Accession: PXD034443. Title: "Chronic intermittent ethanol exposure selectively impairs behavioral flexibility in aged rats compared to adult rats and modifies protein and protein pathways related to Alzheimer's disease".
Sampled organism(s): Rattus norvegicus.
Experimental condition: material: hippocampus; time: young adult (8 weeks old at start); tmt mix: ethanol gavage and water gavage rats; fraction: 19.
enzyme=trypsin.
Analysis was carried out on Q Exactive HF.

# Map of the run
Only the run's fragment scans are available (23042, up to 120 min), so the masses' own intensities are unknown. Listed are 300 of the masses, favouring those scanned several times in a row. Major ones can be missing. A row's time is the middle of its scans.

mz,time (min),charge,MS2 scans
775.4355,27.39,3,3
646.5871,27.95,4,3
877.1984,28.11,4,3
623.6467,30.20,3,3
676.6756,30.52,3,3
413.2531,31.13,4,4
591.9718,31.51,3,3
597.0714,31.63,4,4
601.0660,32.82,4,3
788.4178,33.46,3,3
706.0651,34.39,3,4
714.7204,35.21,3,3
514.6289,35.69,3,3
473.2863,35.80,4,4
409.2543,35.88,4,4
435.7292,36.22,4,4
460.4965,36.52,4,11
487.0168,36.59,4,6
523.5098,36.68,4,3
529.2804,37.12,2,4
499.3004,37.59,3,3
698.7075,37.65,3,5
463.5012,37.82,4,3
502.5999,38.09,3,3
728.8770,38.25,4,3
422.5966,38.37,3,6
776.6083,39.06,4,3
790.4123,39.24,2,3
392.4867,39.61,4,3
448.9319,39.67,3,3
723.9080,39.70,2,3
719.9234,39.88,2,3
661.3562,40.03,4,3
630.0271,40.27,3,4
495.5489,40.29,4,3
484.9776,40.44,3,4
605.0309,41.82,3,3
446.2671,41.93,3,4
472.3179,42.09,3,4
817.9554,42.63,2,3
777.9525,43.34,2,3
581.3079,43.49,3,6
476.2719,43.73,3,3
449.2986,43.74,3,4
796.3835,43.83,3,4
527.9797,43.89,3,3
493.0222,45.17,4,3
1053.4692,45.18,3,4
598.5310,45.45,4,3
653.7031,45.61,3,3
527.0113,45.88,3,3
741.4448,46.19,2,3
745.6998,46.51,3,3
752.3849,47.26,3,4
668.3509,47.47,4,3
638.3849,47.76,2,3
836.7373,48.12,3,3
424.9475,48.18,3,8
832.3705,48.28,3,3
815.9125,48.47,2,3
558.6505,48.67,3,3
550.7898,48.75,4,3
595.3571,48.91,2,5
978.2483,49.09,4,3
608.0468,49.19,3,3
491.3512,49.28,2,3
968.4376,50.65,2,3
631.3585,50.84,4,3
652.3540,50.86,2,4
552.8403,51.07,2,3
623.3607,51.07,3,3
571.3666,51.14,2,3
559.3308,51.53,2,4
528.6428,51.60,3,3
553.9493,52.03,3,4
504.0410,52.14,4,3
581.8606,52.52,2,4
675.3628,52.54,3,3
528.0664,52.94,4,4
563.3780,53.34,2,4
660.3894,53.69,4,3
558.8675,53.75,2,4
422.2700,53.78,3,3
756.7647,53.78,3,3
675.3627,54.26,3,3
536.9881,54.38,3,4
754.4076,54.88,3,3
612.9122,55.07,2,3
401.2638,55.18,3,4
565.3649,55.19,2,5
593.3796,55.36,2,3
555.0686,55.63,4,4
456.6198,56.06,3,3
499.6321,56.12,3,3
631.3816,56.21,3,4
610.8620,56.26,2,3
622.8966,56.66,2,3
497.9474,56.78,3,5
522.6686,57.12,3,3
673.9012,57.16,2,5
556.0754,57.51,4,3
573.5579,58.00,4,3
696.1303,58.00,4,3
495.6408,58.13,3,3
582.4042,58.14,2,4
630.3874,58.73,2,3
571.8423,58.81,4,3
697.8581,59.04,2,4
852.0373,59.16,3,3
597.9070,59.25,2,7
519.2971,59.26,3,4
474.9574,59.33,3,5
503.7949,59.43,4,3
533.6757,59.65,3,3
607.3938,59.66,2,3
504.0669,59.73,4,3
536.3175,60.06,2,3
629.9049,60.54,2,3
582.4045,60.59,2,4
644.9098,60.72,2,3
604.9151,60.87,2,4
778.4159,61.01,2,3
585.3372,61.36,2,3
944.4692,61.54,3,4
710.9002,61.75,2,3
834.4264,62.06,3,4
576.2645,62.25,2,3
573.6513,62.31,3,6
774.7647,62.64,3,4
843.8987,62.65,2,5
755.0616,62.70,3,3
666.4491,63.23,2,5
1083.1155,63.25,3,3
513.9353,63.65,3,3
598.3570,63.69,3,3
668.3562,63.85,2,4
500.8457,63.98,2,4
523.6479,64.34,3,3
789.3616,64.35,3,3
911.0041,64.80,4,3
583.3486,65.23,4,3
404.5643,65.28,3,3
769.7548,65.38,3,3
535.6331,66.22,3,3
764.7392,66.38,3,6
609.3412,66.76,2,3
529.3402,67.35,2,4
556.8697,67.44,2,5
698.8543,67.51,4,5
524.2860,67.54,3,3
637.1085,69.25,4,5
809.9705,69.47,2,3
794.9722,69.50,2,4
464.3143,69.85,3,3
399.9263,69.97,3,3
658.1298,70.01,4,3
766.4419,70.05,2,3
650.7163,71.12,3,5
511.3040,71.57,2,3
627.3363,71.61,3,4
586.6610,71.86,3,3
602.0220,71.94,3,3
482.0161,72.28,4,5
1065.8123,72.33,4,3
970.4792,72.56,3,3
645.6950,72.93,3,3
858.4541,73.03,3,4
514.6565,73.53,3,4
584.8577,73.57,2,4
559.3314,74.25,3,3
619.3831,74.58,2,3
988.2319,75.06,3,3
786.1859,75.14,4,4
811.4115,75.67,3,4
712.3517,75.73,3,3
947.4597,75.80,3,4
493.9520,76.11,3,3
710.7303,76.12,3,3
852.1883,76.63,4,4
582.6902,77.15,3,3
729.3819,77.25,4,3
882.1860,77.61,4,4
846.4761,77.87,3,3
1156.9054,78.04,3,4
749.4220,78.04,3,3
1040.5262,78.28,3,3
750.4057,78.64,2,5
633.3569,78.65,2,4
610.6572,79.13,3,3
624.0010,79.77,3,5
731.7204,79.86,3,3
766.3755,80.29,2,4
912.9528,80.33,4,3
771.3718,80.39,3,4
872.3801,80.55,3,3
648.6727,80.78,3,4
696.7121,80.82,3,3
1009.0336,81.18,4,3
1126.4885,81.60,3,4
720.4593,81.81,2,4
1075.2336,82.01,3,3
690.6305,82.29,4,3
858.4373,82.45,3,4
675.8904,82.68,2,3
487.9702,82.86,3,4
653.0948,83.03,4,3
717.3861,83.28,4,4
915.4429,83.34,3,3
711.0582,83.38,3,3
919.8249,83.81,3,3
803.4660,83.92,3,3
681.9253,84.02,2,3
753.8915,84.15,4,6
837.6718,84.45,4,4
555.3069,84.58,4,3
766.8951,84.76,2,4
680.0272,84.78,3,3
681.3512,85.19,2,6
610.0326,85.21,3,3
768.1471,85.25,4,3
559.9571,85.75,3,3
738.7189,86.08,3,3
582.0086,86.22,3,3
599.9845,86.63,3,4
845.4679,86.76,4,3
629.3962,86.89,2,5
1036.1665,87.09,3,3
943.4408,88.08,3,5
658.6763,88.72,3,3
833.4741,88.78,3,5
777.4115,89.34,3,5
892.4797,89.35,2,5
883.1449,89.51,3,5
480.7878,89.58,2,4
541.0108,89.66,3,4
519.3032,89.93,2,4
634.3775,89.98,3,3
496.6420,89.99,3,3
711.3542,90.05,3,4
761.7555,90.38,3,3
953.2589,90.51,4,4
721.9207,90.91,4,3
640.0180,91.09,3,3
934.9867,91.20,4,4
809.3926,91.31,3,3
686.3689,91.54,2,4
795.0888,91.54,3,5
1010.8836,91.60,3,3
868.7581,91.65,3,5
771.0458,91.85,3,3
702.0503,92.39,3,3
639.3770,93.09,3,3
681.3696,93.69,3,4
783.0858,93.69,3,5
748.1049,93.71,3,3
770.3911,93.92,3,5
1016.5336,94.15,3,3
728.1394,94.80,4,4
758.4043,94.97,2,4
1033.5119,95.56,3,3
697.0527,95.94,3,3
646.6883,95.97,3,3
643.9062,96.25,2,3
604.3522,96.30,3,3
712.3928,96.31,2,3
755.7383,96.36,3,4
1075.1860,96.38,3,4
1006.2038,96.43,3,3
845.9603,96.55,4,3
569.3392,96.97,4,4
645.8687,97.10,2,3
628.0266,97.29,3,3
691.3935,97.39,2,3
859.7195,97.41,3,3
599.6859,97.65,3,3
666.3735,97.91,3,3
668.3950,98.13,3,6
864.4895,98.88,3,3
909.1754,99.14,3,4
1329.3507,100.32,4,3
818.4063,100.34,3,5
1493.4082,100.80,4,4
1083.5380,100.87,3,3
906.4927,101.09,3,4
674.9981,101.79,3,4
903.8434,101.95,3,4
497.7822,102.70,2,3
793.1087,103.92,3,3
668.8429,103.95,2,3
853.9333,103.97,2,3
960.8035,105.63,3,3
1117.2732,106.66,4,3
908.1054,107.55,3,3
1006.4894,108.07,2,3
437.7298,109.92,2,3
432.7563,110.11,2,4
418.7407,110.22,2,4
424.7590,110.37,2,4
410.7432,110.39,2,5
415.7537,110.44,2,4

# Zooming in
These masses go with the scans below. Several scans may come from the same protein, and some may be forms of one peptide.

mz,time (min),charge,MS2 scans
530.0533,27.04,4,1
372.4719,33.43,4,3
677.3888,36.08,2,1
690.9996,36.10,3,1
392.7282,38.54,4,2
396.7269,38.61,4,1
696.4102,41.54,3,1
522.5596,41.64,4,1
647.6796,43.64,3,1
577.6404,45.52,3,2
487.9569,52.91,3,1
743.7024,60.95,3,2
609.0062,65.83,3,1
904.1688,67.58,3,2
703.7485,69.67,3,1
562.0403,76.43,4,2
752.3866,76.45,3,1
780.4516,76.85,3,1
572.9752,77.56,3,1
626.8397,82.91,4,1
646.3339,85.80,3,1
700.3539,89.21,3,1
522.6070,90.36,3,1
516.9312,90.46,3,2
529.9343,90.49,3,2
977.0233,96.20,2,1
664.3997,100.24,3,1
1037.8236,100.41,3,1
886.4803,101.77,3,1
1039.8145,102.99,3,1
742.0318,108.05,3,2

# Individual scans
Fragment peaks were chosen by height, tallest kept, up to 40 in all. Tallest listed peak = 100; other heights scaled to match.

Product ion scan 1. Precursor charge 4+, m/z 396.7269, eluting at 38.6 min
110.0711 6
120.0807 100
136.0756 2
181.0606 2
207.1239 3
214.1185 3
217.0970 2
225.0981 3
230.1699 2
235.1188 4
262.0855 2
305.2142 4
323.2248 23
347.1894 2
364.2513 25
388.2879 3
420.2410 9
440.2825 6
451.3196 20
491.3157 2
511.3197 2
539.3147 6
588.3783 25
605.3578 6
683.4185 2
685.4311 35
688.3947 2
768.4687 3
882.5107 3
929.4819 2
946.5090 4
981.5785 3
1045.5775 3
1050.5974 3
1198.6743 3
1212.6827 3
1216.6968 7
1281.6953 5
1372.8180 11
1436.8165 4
Likeliest peptide: [+304.2071]-FSVNM[+15.9949]PHK[+304.2071]
Probability correct: 0.99
Protein: Protein kinase C epsilon type (Prkce, P09216)
Fragment ions: immonium F = 120.0807 | y3 = 685.4311 | y2 = 588.3783 | y1 = 451.3196 | b2 = 539.3147 | immonium H = 110.0711 | cleaved tag = 305.2142 | y5 = 946.5090 | PH internal = 235.1188 | y6-CH4SO = 981.5785 | y5-CH4SO = 882.5107 | PH-CO internal = 207.1239 | y4-CH4SO = 768.4687 | y6 = 1045.5775 | VN internal = 214.1185 | a2 = 511.3197 | NM[+15.9949] internal = 262.0855 | y5-NH3 = 929.4819

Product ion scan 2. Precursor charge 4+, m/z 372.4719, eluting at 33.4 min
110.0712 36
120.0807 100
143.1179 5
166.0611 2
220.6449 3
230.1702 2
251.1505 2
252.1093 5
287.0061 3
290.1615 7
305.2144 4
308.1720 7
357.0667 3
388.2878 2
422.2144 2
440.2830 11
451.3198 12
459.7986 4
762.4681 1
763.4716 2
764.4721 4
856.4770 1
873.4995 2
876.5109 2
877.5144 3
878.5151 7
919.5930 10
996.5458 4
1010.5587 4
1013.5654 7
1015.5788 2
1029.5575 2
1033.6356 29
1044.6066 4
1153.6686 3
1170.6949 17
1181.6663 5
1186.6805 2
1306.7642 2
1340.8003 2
Likeliest peptide: [+304.2071]-FGIHNYK[+304.2071]
Probability correct: 0.80
Protein: Protein kinase C epsilon type (Prkce, P09216), if the peptide is right
Fragment ions: immonium F = 120.0807 | immonium H = 110.0712 | y1 = 451.3198 | GIH internal = 308.1720 | HN internal = 252.1093 | cleaved tag = 305.2144 | b5 = 873.4995 | GIHN internal = 422.2144 | IH internal = 251.1505 | b5-NH3 = 856.4770

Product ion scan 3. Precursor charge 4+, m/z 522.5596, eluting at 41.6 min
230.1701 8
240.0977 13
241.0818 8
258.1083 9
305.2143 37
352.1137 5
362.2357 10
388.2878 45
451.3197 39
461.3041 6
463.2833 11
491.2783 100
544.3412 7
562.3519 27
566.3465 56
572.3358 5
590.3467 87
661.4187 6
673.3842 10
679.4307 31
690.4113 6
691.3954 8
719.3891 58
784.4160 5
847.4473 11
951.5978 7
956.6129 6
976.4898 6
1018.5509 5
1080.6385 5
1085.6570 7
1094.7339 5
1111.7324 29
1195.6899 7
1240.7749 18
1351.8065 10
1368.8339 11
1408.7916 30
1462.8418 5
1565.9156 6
Likeliest peptide: [+304.2071]-GEVEQEK[+304.2071]LDK[+304.2071]
Probability correct: 0.99
Protein: Plasma membrane calcium-transporting ATPase 4 (Atp2b4, Q64542)
Fragment ions: b2 = 491.2783 | b3 = 590.3467 | b4 = 719.3891 | y2 = 566.3465 | y1 = 451.3197 | cleaved tag = 305.2143 | y3 = 679.4307 | b7 = 1408.7916 | y4 = 1111.7324 | a3 = 562.3519 | y5 = 1240.7749 | EQ-H2O internal = 240.0977 | b5 = 847.4473 | y6 = 1368.8339 | a2 = 463.2833 | b1 = 362.2357 | y6-NH3 = 1351.8065 | EQ internal = 258.1083 | a4 = 691.3954 | QEK[+304.2071] internal = 690.4113 | y3-H2O = 661.4187 | b6 = 976.4898 | b3-H2O = 572.3358

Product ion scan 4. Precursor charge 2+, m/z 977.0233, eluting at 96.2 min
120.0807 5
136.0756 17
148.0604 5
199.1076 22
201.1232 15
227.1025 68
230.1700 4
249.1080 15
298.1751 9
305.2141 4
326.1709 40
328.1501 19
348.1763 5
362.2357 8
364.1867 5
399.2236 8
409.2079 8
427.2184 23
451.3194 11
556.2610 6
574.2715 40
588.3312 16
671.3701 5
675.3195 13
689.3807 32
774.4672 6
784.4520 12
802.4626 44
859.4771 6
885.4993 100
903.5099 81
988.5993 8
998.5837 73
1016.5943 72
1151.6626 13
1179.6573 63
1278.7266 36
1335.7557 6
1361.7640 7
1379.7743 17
Likeliest peptide: [+304.2071]-GPETLTLYVTPEVTE
Probability correct: 0.99
Protein: Serine protease HTRA2, mitochondrial (Htra2, F7FLZ6)
Fragment ions: b6-H2O = 885.4993 | b6 = 903.5099 | b7-H2O = 998.5837 | b7 = 1016.5943 | PE internal = 227.1025 | b8 = 1179.6573 | b5 = 802.4626 | y5 = 574.2715 | PEV internal = 326.1709 | b9 = 1278.7266 | b4 = 689.3807 | VTPE internal = 427.2184 | TP internal = 199.1076 | PET internal = 328.1501 | immonium Y = 136.0756 | b10 = 1379.7743 | b3 = 588.3312 | VT internal = 201.1232 | y2 = 249.1080 | a8 = 1151.6626 | y6 = 675.3195 | b5-H2O = 784.4520 | VTP internal = 298.1751 | a7 = 988.5993 | b1 = 362.2357 | b10-H2O = 1361.7640 | a5 = 774.4672 | y5-H2O = 556.2610 | y3 = 348.1763 | y1 = 148.0604 | YVT internal = 364.1867 | b4-H2O = 671.3701 | cleaved tag = 305.2141

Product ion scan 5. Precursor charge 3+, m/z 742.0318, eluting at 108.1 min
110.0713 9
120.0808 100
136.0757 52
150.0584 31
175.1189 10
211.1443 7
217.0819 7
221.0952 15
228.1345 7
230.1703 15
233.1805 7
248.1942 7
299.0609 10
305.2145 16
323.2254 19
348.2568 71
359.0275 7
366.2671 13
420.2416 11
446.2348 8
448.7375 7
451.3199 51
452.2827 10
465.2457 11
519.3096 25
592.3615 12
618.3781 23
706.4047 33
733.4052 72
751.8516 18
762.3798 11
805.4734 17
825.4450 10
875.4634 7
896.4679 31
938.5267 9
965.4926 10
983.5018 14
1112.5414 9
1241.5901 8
Likeliest peptide: [+304.2071]-DVVDYSEENFAIVFAAM
Probability correct: 0.99
Protein: V-type proton ATPase subunit B, brain isoform (Atp6v1b2, P62815)
Fragment ions: immonium F = 120.0808 | b4 = 733.4052 | immonium Y = 136.0757 | y1 = 150.0584 | b5 = 896.4679 | b2 = 519.3096 | b3 = 618.3781 | cleaved tag = 305.2145 | y2 = 221.0952 | b6 = 983.5018 | b1 = 420.2416 | b6-H2O = 965.4926 | b7 = 1112.5414 | b8 = 1241.5901 | SE internal = 217.0819

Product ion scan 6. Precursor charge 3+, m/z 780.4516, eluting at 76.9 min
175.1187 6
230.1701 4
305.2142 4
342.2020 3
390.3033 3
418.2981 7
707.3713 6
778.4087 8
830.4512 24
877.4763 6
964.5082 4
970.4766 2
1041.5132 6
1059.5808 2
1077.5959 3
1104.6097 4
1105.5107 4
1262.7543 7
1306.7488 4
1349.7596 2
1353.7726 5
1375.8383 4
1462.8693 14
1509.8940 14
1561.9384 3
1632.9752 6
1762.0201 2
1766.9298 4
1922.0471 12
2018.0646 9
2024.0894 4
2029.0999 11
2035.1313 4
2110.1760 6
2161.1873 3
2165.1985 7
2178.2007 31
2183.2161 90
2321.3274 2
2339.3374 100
Likeliest peptide: [+304.2071]-IC[+57.0215]EAVSLK[+304.2071]PTAWSLR
Probability correct: 0.99
Protein: Protein kinase C epsilon type (Prkce, P09216)
Fragment ions: prec = 2339.3374 | y7 = 830.4512 | y10 = 1462.8693 | b8 = 1509.8940 | y14 = 1922.0471 | b4 = 778.4087 | b1 = 418.2981 | y8 = 1262.7543 | y1 = 175.1187 | b5 = 877.4763 | b3 = 707.3713 | y12 = 1632.9752 | b13-NH3 = 2035.1313 | cleaved tag = 305.2142 | b6 = 964.5082 | y9 = 1375.8383 | y11 = 1561.9384 | b7 = 1077.5959 | a1 = 390.3033 | y13 = 1762.0201 | b7-H2O = 1059.5808

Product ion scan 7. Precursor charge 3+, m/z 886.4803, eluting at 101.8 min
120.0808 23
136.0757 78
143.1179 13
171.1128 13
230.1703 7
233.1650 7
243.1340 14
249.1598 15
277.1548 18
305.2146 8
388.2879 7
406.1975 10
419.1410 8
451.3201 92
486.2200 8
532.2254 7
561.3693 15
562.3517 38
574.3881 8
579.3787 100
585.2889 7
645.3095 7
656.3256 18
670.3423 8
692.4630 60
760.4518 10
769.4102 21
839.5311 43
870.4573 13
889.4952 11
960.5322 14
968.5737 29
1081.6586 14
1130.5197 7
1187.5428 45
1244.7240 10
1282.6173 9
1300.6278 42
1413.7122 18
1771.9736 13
Likeliest peptide: AVVGEEALTSDDLLYLEFLQK[+304.2071]
Probability correct: 0.99
Protein: V-type proton ATPase subunit B, brain isoform (Atp6v1b2, P62815)
Fragment ions: y2 = 579.3787 | y1 = 451.3201 | immonium Y = 136.0757 | y3 = 692.4630 | b12 = 1187.5428 | y4 = 839.5311 | b13 = 1300.6278 | y2-NH3 = 562.3517 | y5 = 968.5737 | immonium F = 120.0808 | b8 = 769.4102 | LY internal = 277.1548 | b14 = 1413.7122 | b7 = 656.3256 | LY-CO internal = 249.1598 | y2-H2O = 561.3693 | y6 = 1081.6586 | LE internal = 243.1340 | b2 = 171.1128 | b9 = 870.4573 | a2 = 143.1179 | y7 = 1244.7240 | YLE internal = 406.1975 | b13-H2O = 1282.6173 | TSDD internal = 419.1410 | cleaved tag = 305.2146 | b6 = 585.2889

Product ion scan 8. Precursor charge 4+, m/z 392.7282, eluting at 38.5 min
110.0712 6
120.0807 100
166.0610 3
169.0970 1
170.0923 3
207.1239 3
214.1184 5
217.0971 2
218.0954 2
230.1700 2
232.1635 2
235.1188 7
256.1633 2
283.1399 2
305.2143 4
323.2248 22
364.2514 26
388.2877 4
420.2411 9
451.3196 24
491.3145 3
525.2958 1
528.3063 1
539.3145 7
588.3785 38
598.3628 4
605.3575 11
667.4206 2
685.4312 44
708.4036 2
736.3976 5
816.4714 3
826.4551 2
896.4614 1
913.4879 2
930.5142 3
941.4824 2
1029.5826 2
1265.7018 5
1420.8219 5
Compared with scan 1, this peptide measures about 15.99 Da lighter. Recurring here: that scan's b2, y1, y2 and y3. Moved by the same mass: that scan's y5 to 930.5142, y6 to 1029.5826.
Likeliest peptide: [+304.2071]-FSVNMPHK[+304.2071]
Probability correct: 0.99
Protein: Protein kinase C epsilon type (Prkce, P09216)
Fragment ions: immonium F = 120.0807 | y3 = 685.4312 | y2 = 588.3785 | y1 = 451.3196 | PH internal = 235.1188 | b2 = 539.3145 | immonium H = 110.0712 | VN internal = 214.1184 | cleaved tag = 305.2143 | PH-CO internal = 207.1239 | y4 = 816.4714 | y5 = 930.5142 | y3-H2O = 667.4206 | y5-NH3 = 913.4879 | y6 = 1029.5826

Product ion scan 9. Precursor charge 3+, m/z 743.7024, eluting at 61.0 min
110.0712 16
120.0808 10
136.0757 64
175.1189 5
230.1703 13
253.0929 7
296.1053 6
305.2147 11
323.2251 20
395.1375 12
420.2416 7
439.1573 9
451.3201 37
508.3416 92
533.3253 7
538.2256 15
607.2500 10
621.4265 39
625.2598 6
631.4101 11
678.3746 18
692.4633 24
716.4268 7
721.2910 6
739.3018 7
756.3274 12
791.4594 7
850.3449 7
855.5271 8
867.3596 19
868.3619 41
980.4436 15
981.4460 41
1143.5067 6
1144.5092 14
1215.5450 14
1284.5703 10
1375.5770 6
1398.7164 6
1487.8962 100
Likeliest peptide: DHADVSNQLYAC[+57.0215]YAIGK[+304.2071]
Probability correct: 0.99
Protein: V-type proton ATPase subunit B, brain isoform (Atp6v1b2, P62815)
Fragment ions: y2 = 508.3416 | immonium Y = 136.0757 | y3 = 621.4265 | y1 = 451.3201 | y4 = 692.4633 | b8 = 867.3596 | immonium H = 110.0712 | b5 = 538.2256 | b9 = 980.4436 | YAC[+57.0215] internal = 395.1375 | cleaved tag = 305.2147 | b6-H2O = 607.2500 | b4 = 439.1573 | y5 = 855.5271 | b2 = 253.0929 | b7 = 739.3018 | b6 = 625.2598 | b7-H2O = 721.2910 | b10 = 1143.5067

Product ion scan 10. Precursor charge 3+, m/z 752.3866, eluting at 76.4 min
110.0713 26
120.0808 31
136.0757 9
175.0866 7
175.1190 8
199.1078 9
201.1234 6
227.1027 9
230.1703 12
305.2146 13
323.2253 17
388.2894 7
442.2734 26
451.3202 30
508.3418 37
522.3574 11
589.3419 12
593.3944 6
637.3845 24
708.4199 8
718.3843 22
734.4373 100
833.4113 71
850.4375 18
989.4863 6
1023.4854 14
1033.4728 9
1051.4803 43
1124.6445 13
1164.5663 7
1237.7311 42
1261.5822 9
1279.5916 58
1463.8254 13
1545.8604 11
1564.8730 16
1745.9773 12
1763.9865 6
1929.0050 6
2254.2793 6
Likeliest peptide: [+304.2071]-HFEDW[+31.9898]IDLEPEGK[+304.2071]
Probability correct: 0.90
Protein: Protein kinase C epsilon type (Prkce, P09216)
Fragment ions: y4 = 734.4373 | b4 = 833.4113 | b7 = 1279.5916 | b5 = 1051.4803 | y2 = 508.3418 | immonium F = 120.0808 | y1 = 451.3202 | b1 = 442.2734 | immonium H = 110.0713 | y3 = 637.3845 | b3 = 718.3843 | a5 = 1023.4854 | cleaved tag = 305.2146 | b2 = 589.3419 | b7-H2O = 1261.5822 | b5-H2O = 1033.4728 | EP internal = 227.1027 | EP-CO internal = 199.1078 | b6 = 1164.5663

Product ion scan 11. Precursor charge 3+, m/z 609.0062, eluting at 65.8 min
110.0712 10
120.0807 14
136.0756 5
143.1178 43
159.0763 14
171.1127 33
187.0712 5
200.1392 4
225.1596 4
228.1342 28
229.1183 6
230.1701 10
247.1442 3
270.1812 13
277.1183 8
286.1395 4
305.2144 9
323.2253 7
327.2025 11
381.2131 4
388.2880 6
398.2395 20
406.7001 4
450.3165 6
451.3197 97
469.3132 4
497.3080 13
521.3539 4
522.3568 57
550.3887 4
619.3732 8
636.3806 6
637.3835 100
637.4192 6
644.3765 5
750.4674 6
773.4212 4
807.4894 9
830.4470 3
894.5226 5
Likeliest peptide: AVVQVFEGTSGIDAK[+304.2071]
Probability correct: 0.99
Protein: V-type proton ATPase subunit B, brain isoform (Atp6v1b2, P62815)
Fragment ions: y3 = 637.3835 | y1 = 451.3197 | y2 = 522.3568 | a2 = 143.1178 | b2 = 171.1127 | VQ internal = 228.1342 | b4 = 398.2395 | immonium F = 120.0807 | GT internal = 159.0763 | b5 = 497.3080 | b3 = 270.1812 | VVQ internal = 327.2025 | y5 = 807.4894 | cleaved tag = 305.2144 | FE internal = 277.1183 | y3-H2O = 619.3732 | y4 = 750.4674 | ID internal = 229.1183 | b6 = 644.3765 | EG internal = 187.0712 | y6 = 894.5226 | VQ-CO internal = 200.1392 | b7 = 773.4212 | GID internal = 286.1395 | b4-NH3 = 381.2131 | a5 = 469.3132 | b8 = 830.4470 | VF internal = 247.1442

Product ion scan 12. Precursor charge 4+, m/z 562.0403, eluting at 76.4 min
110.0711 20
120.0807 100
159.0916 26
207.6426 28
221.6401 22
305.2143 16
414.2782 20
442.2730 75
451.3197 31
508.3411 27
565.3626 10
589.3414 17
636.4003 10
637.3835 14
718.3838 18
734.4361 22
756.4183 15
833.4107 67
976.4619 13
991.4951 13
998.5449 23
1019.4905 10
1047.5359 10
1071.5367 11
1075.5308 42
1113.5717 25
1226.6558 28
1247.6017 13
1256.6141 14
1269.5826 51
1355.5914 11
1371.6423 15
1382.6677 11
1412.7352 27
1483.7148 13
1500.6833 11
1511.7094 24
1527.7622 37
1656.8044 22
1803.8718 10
Against scan 10, this peptide measures about 10.01 Da lighter. Recurring here: scan 10's b1, b2, b3, b4, y1, y2, y3 and y4. Moved by the same mass: scan 10's b7 to 1269.5826.
Likeliest peptide: [+304.2071]-HFEDWIDLEPEGK[+304.2071] and a sodium ion in place of a proton (+21.982 Da), position not fixed by the fragments
Probability correct: 0.90
Protein: Protein kinase C epsilon type (Prkce, P09216)
Fragment ions: immonium F = 120.0807 | b1 = 442.2730 | b4 = 833.4107 | b7 = 1269.5826 | y10 = 1527.7622 | y1 = 451.3197 | y8 = 1226.6558 | y9 = 1412.7352 | y2 = 508.3411 | immonium W = 159.0916 | y7 = 1113.5717 | b9 = 1511.7094 | y11 = 1656.8044 | b1 2+ = 221.6401 | y4 = 734.4361 | immonium H = 110.0711 | a1 = 414.2782 | b3 = 718.3838 | b2 = 589.3414 | cleaved tag = 305.2143 | y3 = 637.3835 | a5 = 991.4951 | a9 = 1483.7148 | b8 = 1382.6677 | b5 = 1019.4905 | y12 = 1803.8718

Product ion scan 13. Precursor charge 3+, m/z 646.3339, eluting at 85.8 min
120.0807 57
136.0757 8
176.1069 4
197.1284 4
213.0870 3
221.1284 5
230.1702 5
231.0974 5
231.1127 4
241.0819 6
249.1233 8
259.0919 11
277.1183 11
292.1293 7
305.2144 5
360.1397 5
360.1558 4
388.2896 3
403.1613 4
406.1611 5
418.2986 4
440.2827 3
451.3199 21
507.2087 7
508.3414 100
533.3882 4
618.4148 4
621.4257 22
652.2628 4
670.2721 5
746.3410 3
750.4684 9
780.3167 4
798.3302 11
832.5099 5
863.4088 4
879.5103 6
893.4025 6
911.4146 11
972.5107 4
Likeliest peptide: FTEEYQLFEELGK[+304.2071]
Probability correct: 0.99
Protein: Calcium/calmodulin-dependent protein kinase type II subunit alpha (Camk2a, P11275)
Fragment ions: y2 = 508.3414 | immonium F = 120.0807 | y3 = 621.4257 | y1 = 451.3199 | b6 = 798.3302 | EE internal = 259.0919 | FE internal = 277.1183 | b7 = 911.4146 | y4 = 750.4684 | b2 = 249.1233 | immonium Y = 136.0757 | b4 = 507.2087 | YQ internal = 292.1293 | b7-H2O = 893.4025 | EE-H2O internal = 241.0819 | y5 = 879.5103 | a2 = 221.1284 | cleaved tag = 305.2144 | TE internal = 231.0974 | b5 = 670.2721 | TEE internal = 360.1397 | FEE internal = 406.1611 | b2-H2O = 231.1127 | b6-H2O = 780.3167 | b5-H2O = 652.2628 | b3-H2O = 360.1558 | TE-H2O internal = 213.0870

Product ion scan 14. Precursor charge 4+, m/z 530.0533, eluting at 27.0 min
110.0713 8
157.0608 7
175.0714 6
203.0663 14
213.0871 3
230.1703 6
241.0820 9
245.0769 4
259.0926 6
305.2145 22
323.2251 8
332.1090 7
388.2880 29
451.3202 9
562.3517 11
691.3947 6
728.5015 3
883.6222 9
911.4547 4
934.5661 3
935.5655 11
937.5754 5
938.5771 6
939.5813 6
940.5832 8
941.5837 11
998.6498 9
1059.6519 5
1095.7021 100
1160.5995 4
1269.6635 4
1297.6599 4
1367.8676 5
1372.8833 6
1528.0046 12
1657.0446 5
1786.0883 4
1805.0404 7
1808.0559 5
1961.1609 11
Likeliest peptide: SDEEEK[+304.2071]PDK[+304.2071]K[+304.2071]
Probability correct: 0.99
Protein: Transcription elongation factor A like 3 (Tceal6, M0RBL8)
Fragment ions: y4 = 1095.7021 | cleaved tag = 305.2145 | b2 = 203.0663 | y5 = 1528.0046 | EK[+304.2071] internal = 562.3517 | y3 = 998.6498 | y2 = 883.6222 | y1 = 451.3202 | EE-H2O internal = 241.0820 | b3 = 332.1090 | a2 = 175.0714 | EE internal = 259.0926 | EEK[+304.2071] internal = 691.3947 | y6 = 1657.0446 | DE internal = 245.0769 | y7 = 1786.0883 | PD internal = 213.0871

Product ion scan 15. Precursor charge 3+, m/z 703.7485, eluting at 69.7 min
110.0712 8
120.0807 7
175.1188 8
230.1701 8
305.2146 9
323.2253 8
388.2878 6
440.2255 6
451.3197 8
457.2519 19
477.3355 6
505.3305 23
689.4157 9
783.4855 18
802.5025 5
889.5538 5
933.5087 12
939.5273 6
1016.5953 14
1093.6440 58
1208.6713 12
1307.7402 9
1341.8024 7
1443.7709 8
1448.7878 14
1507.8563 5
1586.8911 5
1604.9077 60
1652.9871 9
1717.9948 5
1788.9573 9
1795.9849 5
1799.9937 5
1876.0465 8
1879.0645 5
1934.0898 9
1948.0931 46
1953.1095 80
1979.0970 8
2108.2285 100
Likeliest peptide: [+304.2071]-SIPSLVDGFK[+304.2071]PGQR
Probability correct: 0.99
Protein: DNA topoisomerase 2 (Top2b, A0A8I5Y7L4)
Fragment ions: y12 = 1604.9077 | y7 = 1093.6440 | b2 = 505.3305 | y4 = 457.2519 | b7 = 1016.5953 | y8 = 1208.6713 | cleaved tag = 305.2146 | b10 = 1652.9871 | y9 = 1307.7402 | b4 = 689.4157 | y1 = 175.1188 | immonium F = 120.0807 | a2 = 477.3355 | y4-NH3 = 440.2255 | b5 = 802.5025 | y13 = 1717.9948 | y12-H2O = 1586.8911 | y11 = 1507.8563 | y5 = 889.5538

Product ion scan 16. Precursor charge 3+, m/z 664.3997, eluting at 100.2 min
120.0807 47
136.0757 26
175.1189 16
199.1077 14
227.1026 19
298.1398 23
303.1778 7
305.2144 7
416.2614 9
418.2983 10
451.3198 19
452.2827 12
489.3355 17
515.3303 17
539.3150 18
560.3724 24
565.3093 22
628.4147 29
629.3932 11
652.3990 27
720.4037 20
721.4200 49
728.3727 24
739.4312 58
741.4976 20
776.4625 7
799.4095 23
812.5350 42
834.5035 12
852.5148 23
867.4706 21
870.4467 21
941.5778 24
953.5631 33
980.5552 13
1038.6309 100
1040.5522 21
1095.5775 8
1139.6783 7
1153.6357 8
Likeliest peptide: [+304.2071]-FSLSLTPEAILVIQR
Probability correct: 0.99
Protein: Proline rich 18 (Prr18, A0A8I6AGM4)
Fragment ions: y9 = 1038.6309 | b4 = 739.4312 | b4-H2O = 721.4200 | immonium F = 120.0807 | y7 = 812.5350 | b6 = 953.5631 | y5 = 628.4147 | b3 = 652.3990 | y8 = 941.5778 | b5 = 852.5148 | PEA internal = 298.1398 | y6 = 741.4976 | PE internal = 227.1026 | b2 = 539.3150 | y4 = 515.3303 | y1 = 175.1189 | TP internal = 199.1077 | b5-H2O = 834.5035 | b1 = 452.2827 | y3 = 416.2614 | cleaved tag = 305.2144 | y2 = 303.1778 | y10 = 1139.6783

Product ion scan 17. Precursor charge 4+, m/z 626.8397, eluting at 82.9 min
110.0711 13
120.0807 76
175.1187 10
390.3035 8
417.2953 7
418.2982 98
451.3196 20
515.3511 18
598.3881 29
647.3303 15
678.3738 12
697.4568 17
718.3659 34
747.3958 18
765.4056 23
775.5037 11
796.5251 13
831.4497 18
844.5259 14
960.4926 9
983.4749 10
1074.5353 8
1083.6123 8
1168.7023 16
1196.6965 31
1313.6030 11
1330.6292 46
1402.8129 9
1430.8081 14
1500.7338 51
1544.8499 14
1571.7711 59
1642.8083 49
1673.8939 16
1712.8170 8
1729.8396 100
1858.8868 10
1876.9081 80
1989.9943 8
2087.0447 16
Likeliest peptide: unidentified

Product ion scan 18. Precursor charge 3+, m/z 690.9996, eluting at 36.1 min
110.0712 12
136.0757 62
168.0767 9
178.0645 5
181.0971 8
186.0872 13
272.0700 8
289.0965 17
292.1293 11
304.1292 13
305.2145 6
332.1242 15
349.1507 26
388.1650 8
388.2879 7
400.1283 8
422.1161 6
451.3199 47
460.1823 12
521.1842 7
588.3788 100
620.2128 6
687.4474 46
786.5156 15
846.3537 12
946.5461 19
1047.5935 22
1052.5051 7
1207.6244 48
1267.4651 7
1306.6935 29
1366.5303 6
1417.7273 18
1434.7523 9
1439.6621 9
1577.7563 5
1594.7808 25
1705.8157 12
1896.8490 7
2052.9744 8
Likeliest peptide: QGYQC[+57.0215]QVC[+57.0215]TC[+57.0215]VVHK[+304.2071]
Probability correct: 0.99
Protein: Protein kinase C epsilon type (Prkce, P09216) (or a close relative)
Fragment ions: y2 = 588.3788 | immonium Y = 136.0757 | y7 = 1207.6244 | y1 = 451.3199 | y3 = 687.4474 | y8 = 1306.6935 | b3 = 349.1507 | y10 = 1594.7808 | y6 = 1047.5935 | y5 = 946.5461 | y9-NH3 = 1417.7273 | QC[+57.0215] internal = 289.0965 | b3-NH3 = 332.1242 | y4 = 786.5156 | b2 = 186.0872 | b4-NH3 = 460.1823 | y11-NH3 = 1705.8157 | b7-H2O = 846.3537 | immonium H = 110.0712 | YQ internal = 292.1293 | b2-H2O = 168.0767 | y9 = 1434.7523 | C[+57.0215]QV internal = 388.1650 | VC[+57.0215]TC[+57.0215] internal = 521.1842 | b10-H2O = 1267.4651 | cleaved tag = 305.2145 | b5-NH3 = 620.2128 | b11-H2O = 1366.5303 | C[+57.0215]TC[+57.0215] internal = 422.1161 | y10-NH3 = 1577.7563

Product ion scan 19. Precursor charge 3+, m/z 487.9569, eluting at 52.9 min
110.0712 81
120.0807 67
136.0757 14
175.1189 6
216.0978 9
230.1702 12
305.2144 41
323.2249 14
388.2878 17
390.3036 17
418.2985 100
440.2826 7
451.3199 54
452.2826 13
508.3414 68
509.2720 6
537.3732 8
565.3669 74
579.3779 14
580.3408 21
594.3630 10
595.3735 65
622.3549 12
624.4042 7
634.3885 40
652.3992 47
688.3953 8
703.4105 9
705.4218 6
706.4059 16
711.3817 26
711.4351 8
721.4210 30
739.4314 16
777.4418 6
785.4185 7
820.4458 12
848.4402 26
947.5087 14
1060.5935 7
Likeliest peptide: [+304.2071]-LFSSQSGK[+304.2071]
Probability correct: 0.99
Protein: E3 SUMO-protein ligase RanBP2 (Ranbp2, A0A8I5YC36)
Fragment ions: b1 = 418.2985 | b2 = 565.3669 | y2 = 508.3414 | immonium F = 120.0807 | y3 = 595.3735 | y1 = 451.3199 | b3 = 652.3992 | cleaved tag = 305.2144 | b3-H2O = 634.3885 | b4-H2O = 721.4210 | a1 = 390.3036 | b4 = 739.4314 | y4-NH3 = 706.4059 | SQ internal = 216.0978 | a2 = 537.3732 | a4 = 711.4351 | a3 = 624.4042 | y4-H2O = 705.4218

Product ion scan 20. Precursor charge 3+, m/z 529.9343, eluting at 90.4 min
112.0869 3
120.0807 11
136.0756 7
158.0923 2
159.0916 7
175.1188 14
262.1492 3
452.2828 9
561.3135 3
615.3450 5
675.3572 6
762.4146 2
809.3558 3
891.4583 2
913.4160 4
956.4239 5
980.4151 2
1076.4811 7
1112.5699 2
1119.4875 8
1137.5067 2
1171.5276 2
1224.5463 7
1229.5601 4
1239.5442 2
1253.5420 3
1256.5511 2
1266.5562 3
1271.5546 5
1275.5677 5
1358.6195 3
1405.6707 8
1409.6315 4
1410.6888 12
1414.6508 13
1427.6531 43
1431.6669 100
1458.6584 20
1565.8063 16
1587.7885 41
Likeliest peptide: [+304.2071]-FYFENLWSR with a sodium ion in place of a proton (+21.982 Da); the site is not settled
Probability correct: 0.90
Protein: Calcium/calmodulin-dependent protein kinase type II subunit alpha (Camk2a, P11275)
Fragment ions: prec = 1587.7885 | y1 = 175.1188 | immonium F = 120.0807 | b1 = 452.2828 | y8-NH3 = 1119.4875 | immonium Y = 136.0756 | immonium W = 159.0916 | y5 = 675.3572 | y7-NH3 = 956.4239 | b2 = 615.3450 | immonium R-NH3 = 112.0869 | y6-NH3 = 809.3558 | y2 = 262.1492 | y4 = 561.3135 | y1-NH3 = 158.0923 | b3 = 762.4146

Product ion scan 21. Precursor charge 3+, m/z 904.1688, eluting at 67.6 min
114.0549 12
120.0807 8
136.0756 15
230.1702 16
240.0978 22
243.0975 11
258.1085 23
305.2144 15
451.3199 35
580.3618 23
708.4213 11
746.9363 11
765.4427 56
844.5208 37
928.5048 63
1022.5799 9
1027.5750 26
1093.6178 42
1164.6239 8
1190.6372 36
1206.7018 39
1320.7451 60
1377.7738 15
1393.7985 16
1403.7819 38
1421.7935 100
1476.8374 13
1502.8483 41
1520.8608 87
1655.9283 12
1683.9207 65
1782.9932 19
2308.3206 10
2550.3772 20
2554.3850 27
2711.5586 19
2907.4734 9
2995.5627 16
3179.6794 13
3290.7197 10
Likeliest peptide: none found

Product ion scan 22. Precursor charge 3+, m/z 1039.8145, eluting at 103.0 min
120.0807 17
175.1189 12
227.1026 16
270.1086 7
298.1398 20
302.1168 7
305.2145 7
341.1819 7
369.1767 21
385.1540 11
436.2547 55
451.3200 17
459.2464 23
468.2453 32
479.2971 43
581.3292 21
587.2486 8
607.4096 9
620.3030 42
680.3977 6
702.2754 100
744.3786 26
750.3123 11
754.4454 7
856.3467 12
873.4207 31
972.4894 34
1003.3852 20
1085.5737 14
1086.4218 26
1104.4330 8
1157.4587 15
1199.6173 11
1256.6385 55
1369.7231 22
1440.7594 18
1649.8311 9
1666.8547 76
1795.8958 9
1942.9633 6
Likeliest peptide: [+304.2071]-MC[+47.9847]DPGM[+15.9949]TAFEPEALGNLVEGLDFHR
Probability correct: 0.80
Close rivals: [+304.2071]-MC[+47.9847]DP[+15.9949]GMTAFEPEALGNLVEGLDFHR, 0.10
The site of the modification is ambiguous.
Protein: Calcium/calmodulin-dependent protein kinase type II subunit alpha (Camk2a, P11275)
Fragment ions (best match): b3 = 702.2754 | y15 = 1666.8547 | b1 = 436.2547 | y11 = 1256.6385 | y11-NH3 2+ = 620.3030 | y8 = 972.4894 | PEALG internal = 468.2453 | y7 = 873.4207 | b7-H2O = 1086.4218 | y6 = 744.3786 | y3 = 459.2464 | y12 = 1369.7231 | PEA internal = 298.1398 | b6 = 1003.3852 | y13 = 1440.7594 | immonium F = 120.0807 | EP internal = 227.1026 | b8-H2O = 1157.4587 | y9 = 1085.5737 | b5 = 856.3467 | y1 = 175.1189 | y10 = 1199.6173 | y16 = 1795.8958 | y15-NH3 = 1649.8311 | b7 = 1104.4330 | b2 = 587.2486 | PGM[+15.9949] internal = 302.1168 | DPG internal = 270.1086 | cleaved tag = 305.2145 | y17 = 1942.9633

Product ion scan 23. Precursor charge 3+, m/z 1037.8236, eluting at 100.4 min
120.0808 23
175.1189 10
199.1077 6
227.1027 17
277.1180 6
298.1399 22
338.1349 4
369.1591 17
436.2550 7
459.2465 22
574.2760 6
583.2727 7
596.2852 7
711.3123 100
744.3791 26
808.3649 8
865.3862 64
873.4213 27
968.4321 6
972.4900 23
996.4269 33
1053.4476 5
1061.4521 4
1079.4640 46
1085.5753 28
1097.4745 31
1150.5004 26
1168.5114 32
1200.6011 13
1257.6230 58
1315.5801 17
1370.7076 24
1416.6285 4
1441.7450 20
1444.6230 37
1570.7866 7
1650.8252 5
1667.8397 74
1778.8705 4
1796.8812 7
Likeliest peptide: [+304.2071]-MC[+57.0215]DPGMTAFEPEALGN[+0.9840]LVEGLDFHR
Probability correct: 0.99
Protein: Calcium/calmodulin-dependent protein kinase type II subunit alpha (Camk2a, P11275)
Fragment ions: b3 = 711.3123 | y15 = 1667.8397 | b5 = 865.3862 | y11 = 1257.6230 | b7-H2O = 1079.4640 | b10 = 1444.6230 | b6 = 996.4269 | b8 = 1168.5114 | b7 = 1097.4745 | y9 = 1085.5753 | y7 = 873.4213 | b8-H2O = 1150.5004 | y6 = 744.3791 | y12 = 1370.7076 | immonium F = 120.0808 | y8 = 972.4900 | y3 = 459.2465 | PEA internal = 298.1399 | y13 = 1441.7450 | b9 = 1315.5801 | EP internal = 227.1027 | y10 = 1200.6011 | y1 = 175.1189 | b4 = 808.3649 | b1 = 436.2550 | PEALGN[+0.9840] internal = 583.2727 | y14 = 1570.7866 | b2 = 596.2852 | y16 = 1796.8812 | EP-CO internal = 199.1077 | FE internal = 277.1180 | a6 = 968.4321 | y4 = 574.2760 | y15-NH3 = 1650.8252 | a10 = 1416.6285 | y16-H2O = 1778.8705

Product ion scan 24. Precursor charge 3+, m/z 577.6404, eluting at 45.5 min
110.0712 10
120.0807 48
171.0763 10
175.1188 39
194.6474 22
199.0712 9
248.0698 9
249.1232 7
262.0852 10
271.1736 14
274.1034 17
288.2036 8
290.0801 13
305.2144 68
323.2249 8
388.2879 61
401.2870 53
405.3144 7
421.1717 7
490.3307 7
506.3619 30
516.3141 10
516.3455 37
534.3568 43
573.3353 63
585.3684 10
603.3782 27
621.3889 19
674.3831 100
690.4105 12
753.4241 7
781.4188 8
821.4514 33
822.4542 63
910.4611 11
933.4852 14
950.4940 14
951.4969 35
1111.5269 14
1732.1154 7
Likeliest peptide: K[+304.2071]TSC[+57.0215]EFTGDILR
Probability correct: 0.98
Protein: V-type proton ATPase subunit B, brain isoform (Atp6v1b2, P62815)
Fragment ions: y6 = 674.3831 | cleaved tag = 305.2144 | y5 = 573.3353 | y3 = 401.2870 | immonium F = 120.0807 | b2 = 534.3568 | y1 = 175.1188 | b2-H2O = 516.3455 | y7 = 821.4514 | a2 = 506.3619 | b3-H2O = 603.3782 | b3 = 621.3889 | TGD internal = 274.1034 | y2-NH3 = 271.1736 | y8 = 950.4940 | C[+57.0215]E internal = 290.0801 | b5 = 910.4611 | C[+57.0215]E-CO internal = 262.0852 | y4 = 516.3141 | SC[+57.0215] internal = 248.0698 | y2 = 288.2036 | b4 = 781.4188 | FT internal = 249.1232 | a4 = 753.4241 | a1 = 405.3144 | FTGD internal = 421.1717

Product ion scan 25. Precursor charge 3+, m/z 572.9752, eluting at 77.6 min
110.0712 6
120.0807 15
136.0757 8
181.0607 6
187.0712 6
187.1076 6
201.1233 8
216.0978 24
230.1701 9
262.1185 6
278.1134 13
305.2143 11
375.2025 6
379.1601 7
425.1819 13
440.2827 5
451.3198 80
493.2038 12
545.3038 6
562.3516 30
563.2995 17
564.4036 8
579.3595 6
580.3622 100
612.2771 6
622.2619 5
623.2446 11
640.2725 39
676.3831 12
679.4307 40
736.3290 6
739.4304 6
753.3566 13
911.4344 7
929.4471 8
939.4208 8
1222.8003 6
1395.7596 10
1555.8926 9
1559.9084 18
Likeliest peptide: SQYNFIADVVEK[+304.2071]
Probability correct: 0.99
Protein: Serine protease HTRA2, mitochondrial (Htra2, F7FLZ6)
Fragment ions: y2 = 580.3622 | y1 = 451.3198 | y3 = 679.4307 | b5 = 640.2725 | y2-H2O = 562.3516 | b2 = 216.0978 | immonium F = 120.0807 | YNF internal = 425.1819 | b6 = 753.3566 | YN internal = 278.1134 | b4 = 493.2038 | cleaved tag = 305.2143 | b5-NH3 = 623.2446 | immonium Y = 136.0757 | b8 = 939.4208 | b3 = 379.1601 | b6-NH3 = 736.3290 | NFI internal = 375.2025 | a5 = 612.2771 | NF internal = 262.1185 | AD internal = 187.0712 | b5-H2O = 622.2619

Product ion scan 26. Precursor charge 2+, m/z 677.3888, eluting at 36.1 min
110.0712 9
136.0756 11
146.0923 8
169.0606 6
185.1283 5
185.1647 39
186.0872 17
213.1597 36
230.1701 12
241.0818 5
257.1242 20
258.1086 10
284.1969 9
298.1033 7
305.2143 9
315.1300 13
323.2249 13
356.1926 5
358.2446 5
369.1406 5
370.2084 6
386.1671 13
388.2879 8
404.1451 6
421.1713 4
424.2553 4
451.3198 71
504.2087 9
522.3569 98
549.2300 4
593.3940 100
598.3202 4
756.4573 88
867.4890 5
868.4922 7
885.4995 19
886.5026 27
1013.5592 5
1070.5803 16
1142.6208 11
Likeliest peptide: VLAGQEYAAK[+304.2071]
Probability correct: 0.99
Protein: Calcium/calmodulin-dependent protein kinase type II subunit alpha (Camk2a, P11275)
Fragment ions: y3 = 593.3940 | y2 = 522.3569 | y4 = 756.4573 | y1 = 451.3198 | a2 = 185.1647 | b2 = 213.1597 | AGQ internal = 257.1242 | y5 = 885.4995 | GQ internal = 186.0872 | y7 = 1070.5803 | GQE internal = 315.1300 | AGQE internal = 386.1671 | immonium Y = 136.0756 | QE internal = 258.1086 | cleaved tag = 305.2143 | b3 = 284.1969 | LAGQ internal = 370.2084 | LA internal = 185.1283 | y5-H2O = 867.4890 | y6 = 1013.5592 | b6 = 598.3202 | QEY internal = 421.1713

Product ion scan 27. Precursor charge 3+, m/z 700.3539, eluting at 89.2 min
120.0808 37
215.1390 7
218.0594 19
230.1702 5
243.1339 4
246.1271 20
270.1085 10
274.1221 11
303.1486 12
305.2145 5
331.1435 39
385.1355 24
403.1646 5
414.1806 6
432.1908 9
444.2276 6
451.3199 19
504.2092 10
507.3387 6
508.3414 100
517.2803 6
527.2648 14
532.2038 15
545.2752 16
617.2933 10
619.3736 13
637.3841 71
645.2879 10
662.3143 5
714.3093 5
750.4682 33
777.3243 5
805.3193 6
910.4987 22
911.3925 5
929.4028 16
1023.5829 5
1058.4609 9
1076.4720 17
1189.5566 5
Likeliest peptide: C[+57.0215]GILTPGDDFLC[+57.0215]LEGK[+304.2071]
Probability correct: 0.99
Protein: Plasma membrane calcium-transporting ATPase 4 (Atp2b4, Q64542)
Fragment ions: y2 = 508.3414 | y3 = 637.3841 | b3 = 331.1435 | immonium F = 120.0808 | y4 = 750.4682 | PGDD internal = 385.1355 | y5 = 910.4987 | LC[+57.0215]-CO internal = 246.1271 | y1 = 451.3199 | b2 = 218.0594 | b10 = 1076.4720 | b5 = 545.2752 | b9 = 929.4028 | PGDDF internal = 532.2038 | b5-H2O = 527.2648 | y3-H2O = 619.3736 | a3 = 303.1486 | LC[+57.0215] internal = 274.1221 | PGDDFL internal = 645.2879 | PGD internal = 270.1085 | b10-H2O = 1058.4609 | LT internal = 215.1390 | a5 = 517.2803 | b4 = 444.2276 | b11 = 1189.5566 | y6 = 1023.5829 | cleaved tag = 305.2145 | b9-H2O = 911.3925 | C[+57.0215]LE internal = 403.1646 | LE internal = 243.1339

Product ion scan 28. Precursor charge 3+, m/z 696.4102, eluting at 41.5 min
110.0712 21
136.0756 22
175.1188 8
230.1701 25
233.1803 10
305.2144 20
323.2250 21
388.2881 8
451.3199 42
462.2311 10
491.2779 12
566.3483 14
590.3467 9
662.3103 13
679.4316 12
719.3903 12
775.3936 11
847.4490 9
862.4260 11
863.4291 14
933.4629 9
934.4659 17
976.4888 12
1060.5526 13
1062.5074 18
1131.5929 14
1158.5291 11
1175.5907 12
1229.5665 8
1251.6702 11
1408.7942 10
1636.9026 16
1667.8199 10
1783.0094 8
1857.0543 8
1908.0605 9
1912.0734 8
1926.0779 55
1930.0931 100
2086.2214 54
The same neutral mass as scan 3, at another charge and at about the same time. Shared peaks include that scan's b3, b4, b5, b6, b7, y1, y2 and y3.
Likeliest peptide: [+304.2071]-GEVEQEK[+304.2071]LDK[+304.2071]
Probability correct: 0.99
Protein: Plasma membrane calcium-transporting ATPase 4 (Atp2b4, Q64542)
Fragment ions: y1 = 451.3199 | cleaved tag = 305.2144 | b9 = 1636.9026 | y2 = 566.3483 | y3 = 679.4316 | b4 = 719.3903 | b6 = 976.4888 | b2 = 491.2779 | b7 = 1408.7942 | b3 = 590.3467 | b5 = 847.4490

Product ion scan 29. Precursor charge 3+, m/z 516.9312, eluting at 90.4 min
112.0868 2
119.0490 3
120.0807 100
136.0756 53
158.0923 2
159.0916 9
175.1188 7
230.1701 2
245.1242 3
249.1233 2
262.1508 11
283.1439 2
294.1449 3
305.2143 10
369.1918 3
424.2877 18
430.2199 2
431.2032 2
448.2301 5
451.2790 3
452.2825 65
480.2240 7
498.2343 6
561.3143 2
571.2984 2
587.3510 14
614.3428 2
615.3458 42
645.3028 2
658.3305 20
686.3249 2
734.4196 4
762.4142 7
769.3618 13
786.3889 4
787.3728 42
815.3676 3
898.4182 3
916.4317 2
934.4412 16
Compared with scan 20, this peptide measures about 39.01 Da lighter. Recurring here: that scan's b1, b2, b3, y1, y2 and y4.
Likeliest peptide: [+304.2071]-FYFEN[-17.0265]LWSR
Probability correct: 0.75
Protein: Calcium/calmodulin-dependent protein kinase type II subunit alpha (Camk2a, P11275), if the peptide is right
Fragment ions: immonium F = 120.0807 | b1 = 452.2825 | immonium Y = 136.0756 | b2 = 615.3458 | y6 = 787.3728 | y5 = 658.3305 | a1 = 424.2877 | y7 = 934.4412 | a2 = 587.3510 | y6-H2O = 769.3618 | y2 = 262.1508 | cleaved tag = 305.2143 | immonium W = 159.0916 | y1 = 175.1188 | b3 = 762.4142 | y3 = 448.2301 | a3 = 734.4196 | y2-NH3 = 245.1242 | y1-NH3 = 158.0923 | y4 = 561.3143 | y3-NH3 = 431.2032 | y7-H2O = 916.4317 | immonium R-NH3 = 112.0868 | y3-H2O = 430.2199

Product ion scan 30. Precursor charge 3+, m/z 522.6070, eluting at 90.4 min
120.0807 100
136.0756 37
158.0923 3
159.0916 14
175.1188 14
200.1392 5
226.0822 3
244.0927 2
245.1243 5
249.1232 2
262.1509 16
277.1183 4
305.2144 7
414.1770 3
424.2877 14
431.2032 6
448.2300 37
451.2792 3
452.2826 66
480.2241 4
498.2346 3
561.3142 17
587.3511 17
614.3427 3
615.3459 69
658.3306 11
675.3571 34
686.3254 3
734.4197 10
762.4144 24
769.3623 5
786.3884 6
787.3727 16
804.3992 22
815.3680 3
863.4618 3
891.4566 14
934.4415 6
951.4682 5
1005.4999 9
Compared with scan 20, this peptide measures about 21.98 Da lighter. Shared peaks include scan 20's b1, b2, b3, y1, y2, y4 and y5.
Likeliest peptide: [+304.2071]-FYFENLWSR
Probability correct: 0.99
Protein: Calcium/calmodulin-dependent protein kinase type II subunit alpha (Camk2a, P11275)
Fragment ions: immonium F = 120.0807 | b2 = 615.3459 | b1 = 452.2826 | immonium Y = 136.0756 | y3 = 448.2300 | y5 = 675.3571 | b3 = 762.4144 | y6 = 804.3992 | a2 = 587.3511 | y4 = 561.3142 | y6-NH3 = 787.3727 | y2 = 262.1509 | y1 = 175.1188 | a1 = 424.2877 | b4 = 891.4566 | immonium W = 159.0916 | y5-NH3 = 658.3306 | a3 = 734.4197 | b5 = 1005.4999 | cleaved tag = 305.2144 | y6-H2O = 786.3884 | y3-NH3 = 431.2032 | y7-NH3 = 934.4415 | y7 = 951.4682 | y2-NH3 = 245.1243 | FE internal = 277.1183 | EN-H2O internal = 226.0822 | a4 = 863.4618 | y1-NH3 = 158.0923 | FE-CO internal = 249.1232 | EN internal = 244.0927

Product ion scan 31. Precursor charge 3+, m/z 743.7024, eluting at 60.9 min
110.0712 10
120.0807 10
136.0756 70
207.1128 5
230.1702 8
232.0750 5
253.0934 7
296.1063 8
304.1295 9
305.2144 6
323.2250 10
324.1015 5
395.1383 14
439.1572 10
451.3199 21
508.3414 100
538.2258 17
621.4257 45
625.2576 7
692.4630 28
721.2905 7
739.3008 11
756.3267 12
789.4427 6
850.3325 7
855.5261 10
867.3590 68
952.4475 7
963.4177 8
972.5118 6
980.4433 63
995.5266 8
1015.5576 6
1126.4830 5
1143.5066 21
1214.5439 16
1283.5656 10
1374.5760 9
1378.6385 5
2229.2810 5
The same precursor as scan 9 and at about the same time. The peaks in common include that scan's b8, b9, b10, y1, y2, y3, y4 and y5.
Likeliest peptide: DHADVSNQLYAC[+57.0215]YAIGK[+304.2071]
Probability correct: 0.99
Protein: V-type proton ATPase subunit B, brain isoform (Atp6v1b2, P62815)
Fragment ions: y2 = 508.3414 | immonium Y = 136.0756 | b8 = 867.3590 | b9 = 980.4433 | y3 = 621.4257 | y4 = 692.4630 | b10 = 1143.5066 | y1 = 451.3199 | b5 = 538.2258 | b11 = 1214.5439 | YAC[+57.0215] internal = 395.1383 | b7 = 739.3008 | b4 = 439.1572 | y5 = 855.5261 | immonium H = 110.0712 | b6-H2O 2+ = 304.1295 | b12 = 1374.5760 | C[+57.0215]Y-CO internal = 296.1063 | b9-NH3 = 963.4177 | b6 = 625.2576 | b2 = 253.0934 | b8-NH3 = 850.3325 | b7-H2O = 721.2905 | a9 = 952.4475 | cleaved tag = 305.2144 | y6 = 1015.5576 | AC[+57.0215] internal = 232.0750 | C[+57.0215]Y internal = 324.1015 | b10-NH3 = 1126.4830

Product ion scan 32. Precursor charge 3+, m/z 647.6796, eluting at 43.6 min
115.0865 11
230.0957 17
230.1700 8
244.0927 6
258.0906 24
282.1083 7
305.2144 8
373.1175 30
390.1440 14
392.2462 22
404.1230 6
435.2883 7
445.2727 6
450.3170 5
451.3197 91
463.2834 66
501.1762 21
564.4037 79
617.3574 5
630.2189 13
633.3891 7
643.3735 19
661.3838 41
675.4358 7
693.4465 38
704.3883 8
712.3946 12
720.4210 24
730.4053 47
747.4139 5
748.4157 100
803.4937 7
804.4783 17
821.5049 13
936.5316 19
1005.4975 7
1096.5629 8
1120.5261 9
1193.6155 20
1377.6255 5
Likeliest peptide: [+304.2071]-SAPTSPC[+57.0215]DQELK[+304.2071]
Probability correct: 0.99
Protein: Protein kinase C epsilon type (Prkce, P09216)
Fragment ions: b5 = 748.4157 | y1 = 451.3197 | y2 = 564.4037 | b2 = 463.2834 | b5-H2O = 730.4053 | b4 = 661.3838 | y3 = 693.4465 | PC[+57.0215]D internal = 373.1175 | a5 = 720.4210 | PC[+57.0215] internal = 258.0906 | b1 = 392.2462 | PC[+57.0215]DQ internal = 501.1762 | y7 = 1193.6155 | b4-H2O = 643.3735 | y5 = 936.5316 | PC[+57.0215]-CO internal = 230.0957 | y4-NH3 = 804.4783 | y4 = 821.5049 | PC[+57.0215]DQE internal = 630.2189 | b8 = 1120.5261 | cleaved tag = 305.2144 | y6 = 1096.5629 | a2 = 435.2883 | a4 = 633.3891 | y3-H2O = 675.4358 | y4-H2O = 803.4937 | b7 = 1005.4975 | b2-H2O = 445.2727 | C[+57.0215]DQ internal = 404.1230 | DQ internal = 244.0927 | b10 = 1377.6255

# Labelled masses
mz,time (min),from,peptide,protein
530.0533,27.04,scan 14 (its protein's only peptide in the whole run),SDEEEK[+304.2071]PDK[+304.2071]K[+304.2071],Tceal6 (rests on one peptide)
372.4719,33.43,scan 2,[+304.2071]-FGIHNYK[+304.2071] (uncertain),"Prkce, if the peptide is right"
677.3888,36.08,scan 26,VLAGQEYAAK[+304.2071],Camk2a
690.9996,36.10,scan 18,QGYQC[+57.0215]QVC[+57.0215]TC[+57.0215]VVHK[+304.2071],Prkce (or a close relative)
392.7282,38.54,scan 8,[+304.2071]-FSVNMPHK[+304.2071],Prkce
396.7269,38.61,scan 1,[+304.2071]-FSVNM[+15.9949]PHK[+304.2071],Prkce
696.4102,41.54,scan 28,[+304.2071]-GEVEQEK[+304.2071]LDK[+304.2071],Atp2b4
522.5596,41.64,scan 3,[+304.2071]-GEVEQEK[+304.2071]LDK[+304.2071],Atp2b4
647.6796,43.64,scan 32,[+304.2071]-SAPTSPC[+57.0215]DQELK[+304.2071],Prkce
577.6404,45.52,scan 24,K[+304.2071]TSC[+57.0215]EFTGDILR,Atp6v1b2
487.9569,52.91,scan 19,[+304.2071]-LFSSQSGK[+304.2071],Ranbp2
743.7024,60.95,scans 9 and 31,DHADVSNQLYAC[+57.0215]YAIGK[+304.2071],Atp6v1b2
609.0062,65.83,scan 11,AVVQVFEGTSGIDAK[+304.2071],Atp6v1b2
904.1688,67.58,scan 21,unknown,-
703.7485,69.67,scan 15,[+304.2071]-SIPSLVDGFK[+304.2071]PGQR,Top2b
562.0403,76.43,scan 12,"[+304.2071]-HFEDWIDLEPEGK[+304.2071] plus a sodium ion in place of a proton (+21.982 Da), site not determined",Prkce
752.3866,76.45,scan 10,[+304.2071]-HFEDW[+31.9898]IDLEPEGK[+304.2071],Prkce
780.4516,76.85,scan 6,[+304.2071]-IC[+57.0215]EAVSLK[+304.2071]PTAWSLR,Prkce
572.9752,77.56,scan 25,SQYNFIADVVEK[+304.2071],Htra2
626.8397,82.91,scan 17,unknown,-
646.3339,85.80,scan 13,FTEEYQLFEELGK[+304.2071],Camk2a
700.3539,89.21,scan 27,C[+57.0215]GILTPGDDFLC[+57.0215]LEGK[+304.2071],Atp2b4
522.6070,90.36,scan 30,[+304.2071]-FYFENLWSR,Camk2a
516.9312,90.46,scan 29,[+304.2071]-FYFEN[-17.0265]LWSR (uncertain),"Camk2a, if the peptide is right"
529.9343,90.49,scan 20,[+304.2071]-FYFENLWSR with a sodium ion in place of a proton (+21.982 Da); the site is not settled,Camk2a
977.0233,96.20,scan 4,[+304.2071]-GPETLTLYVTPEVTE,Htra2
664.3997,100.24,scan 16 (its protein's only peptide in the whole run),[+304.2071]-FSLSLTPEAILVIQR,Prr18 (rests on one peptide)
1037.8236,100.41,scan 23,[+304.2071]-MC[+57.0215]DPGMTAFEPEALGN[+0.9840]LVEGLDFHR,Camk2a
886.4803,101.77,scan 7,AVVGEEALTSDDLLYLEFLQK[+304.2071],Atp6v1b2
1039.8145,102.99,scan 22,[+304.2071]-MC[+47.9847]DPGM[+15.9949]TAFEPEALGNLVEGLDFHR (site uncertain),Camk2a
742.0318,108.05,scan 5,[+304.2071]-DVVDYSEENFAIVFAAM,Atp6v1b2

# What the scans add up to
- Scans 1, 6, 8, 10, 12, 18 and 32: 5 peptides of Protein kinase C epsilon type (Prkce, P09216). These scans cover residues 12-26, 112-124, 197-210, 237-244 and 346-357 of its 737 residues. 1 of the peptides could also come from a close relative. Scan 2 may belong here too.
- Scans 3, 27 and 28: 2 peptides of Plasma membrane calcium-transporting ATPase 4 (Atp2b4, Q64542). These scans cover residues 710-725 and 736-745 of its 1203 residues.
- Scans 4 and 25: 2 peptides of Serine protease HTRA2, mitochondrial (Htra2, F7FLZ6). These scans cover residues 145-156 and 444-458 of its 458 residues.
- Scans 5, 7, 9, 11, 24 and 31: 5 peptides of V-type proton ATPase subunit B, brain isoform (Atp6v1b2, P62815). These scans cover residues 94-120, 218-234, 414-430 and 437-457 of its 511 residues.
- Scans 13, 20, 22, 23, 26 and 30: 4 peptides of Calcium/calmodulin-dependent protein kinase type II subunit alpha (Camk2a, P11275). These scans cover residues 9-21, 33-42 and 372-405 of its 478 residues. Scan 29 may belong here too.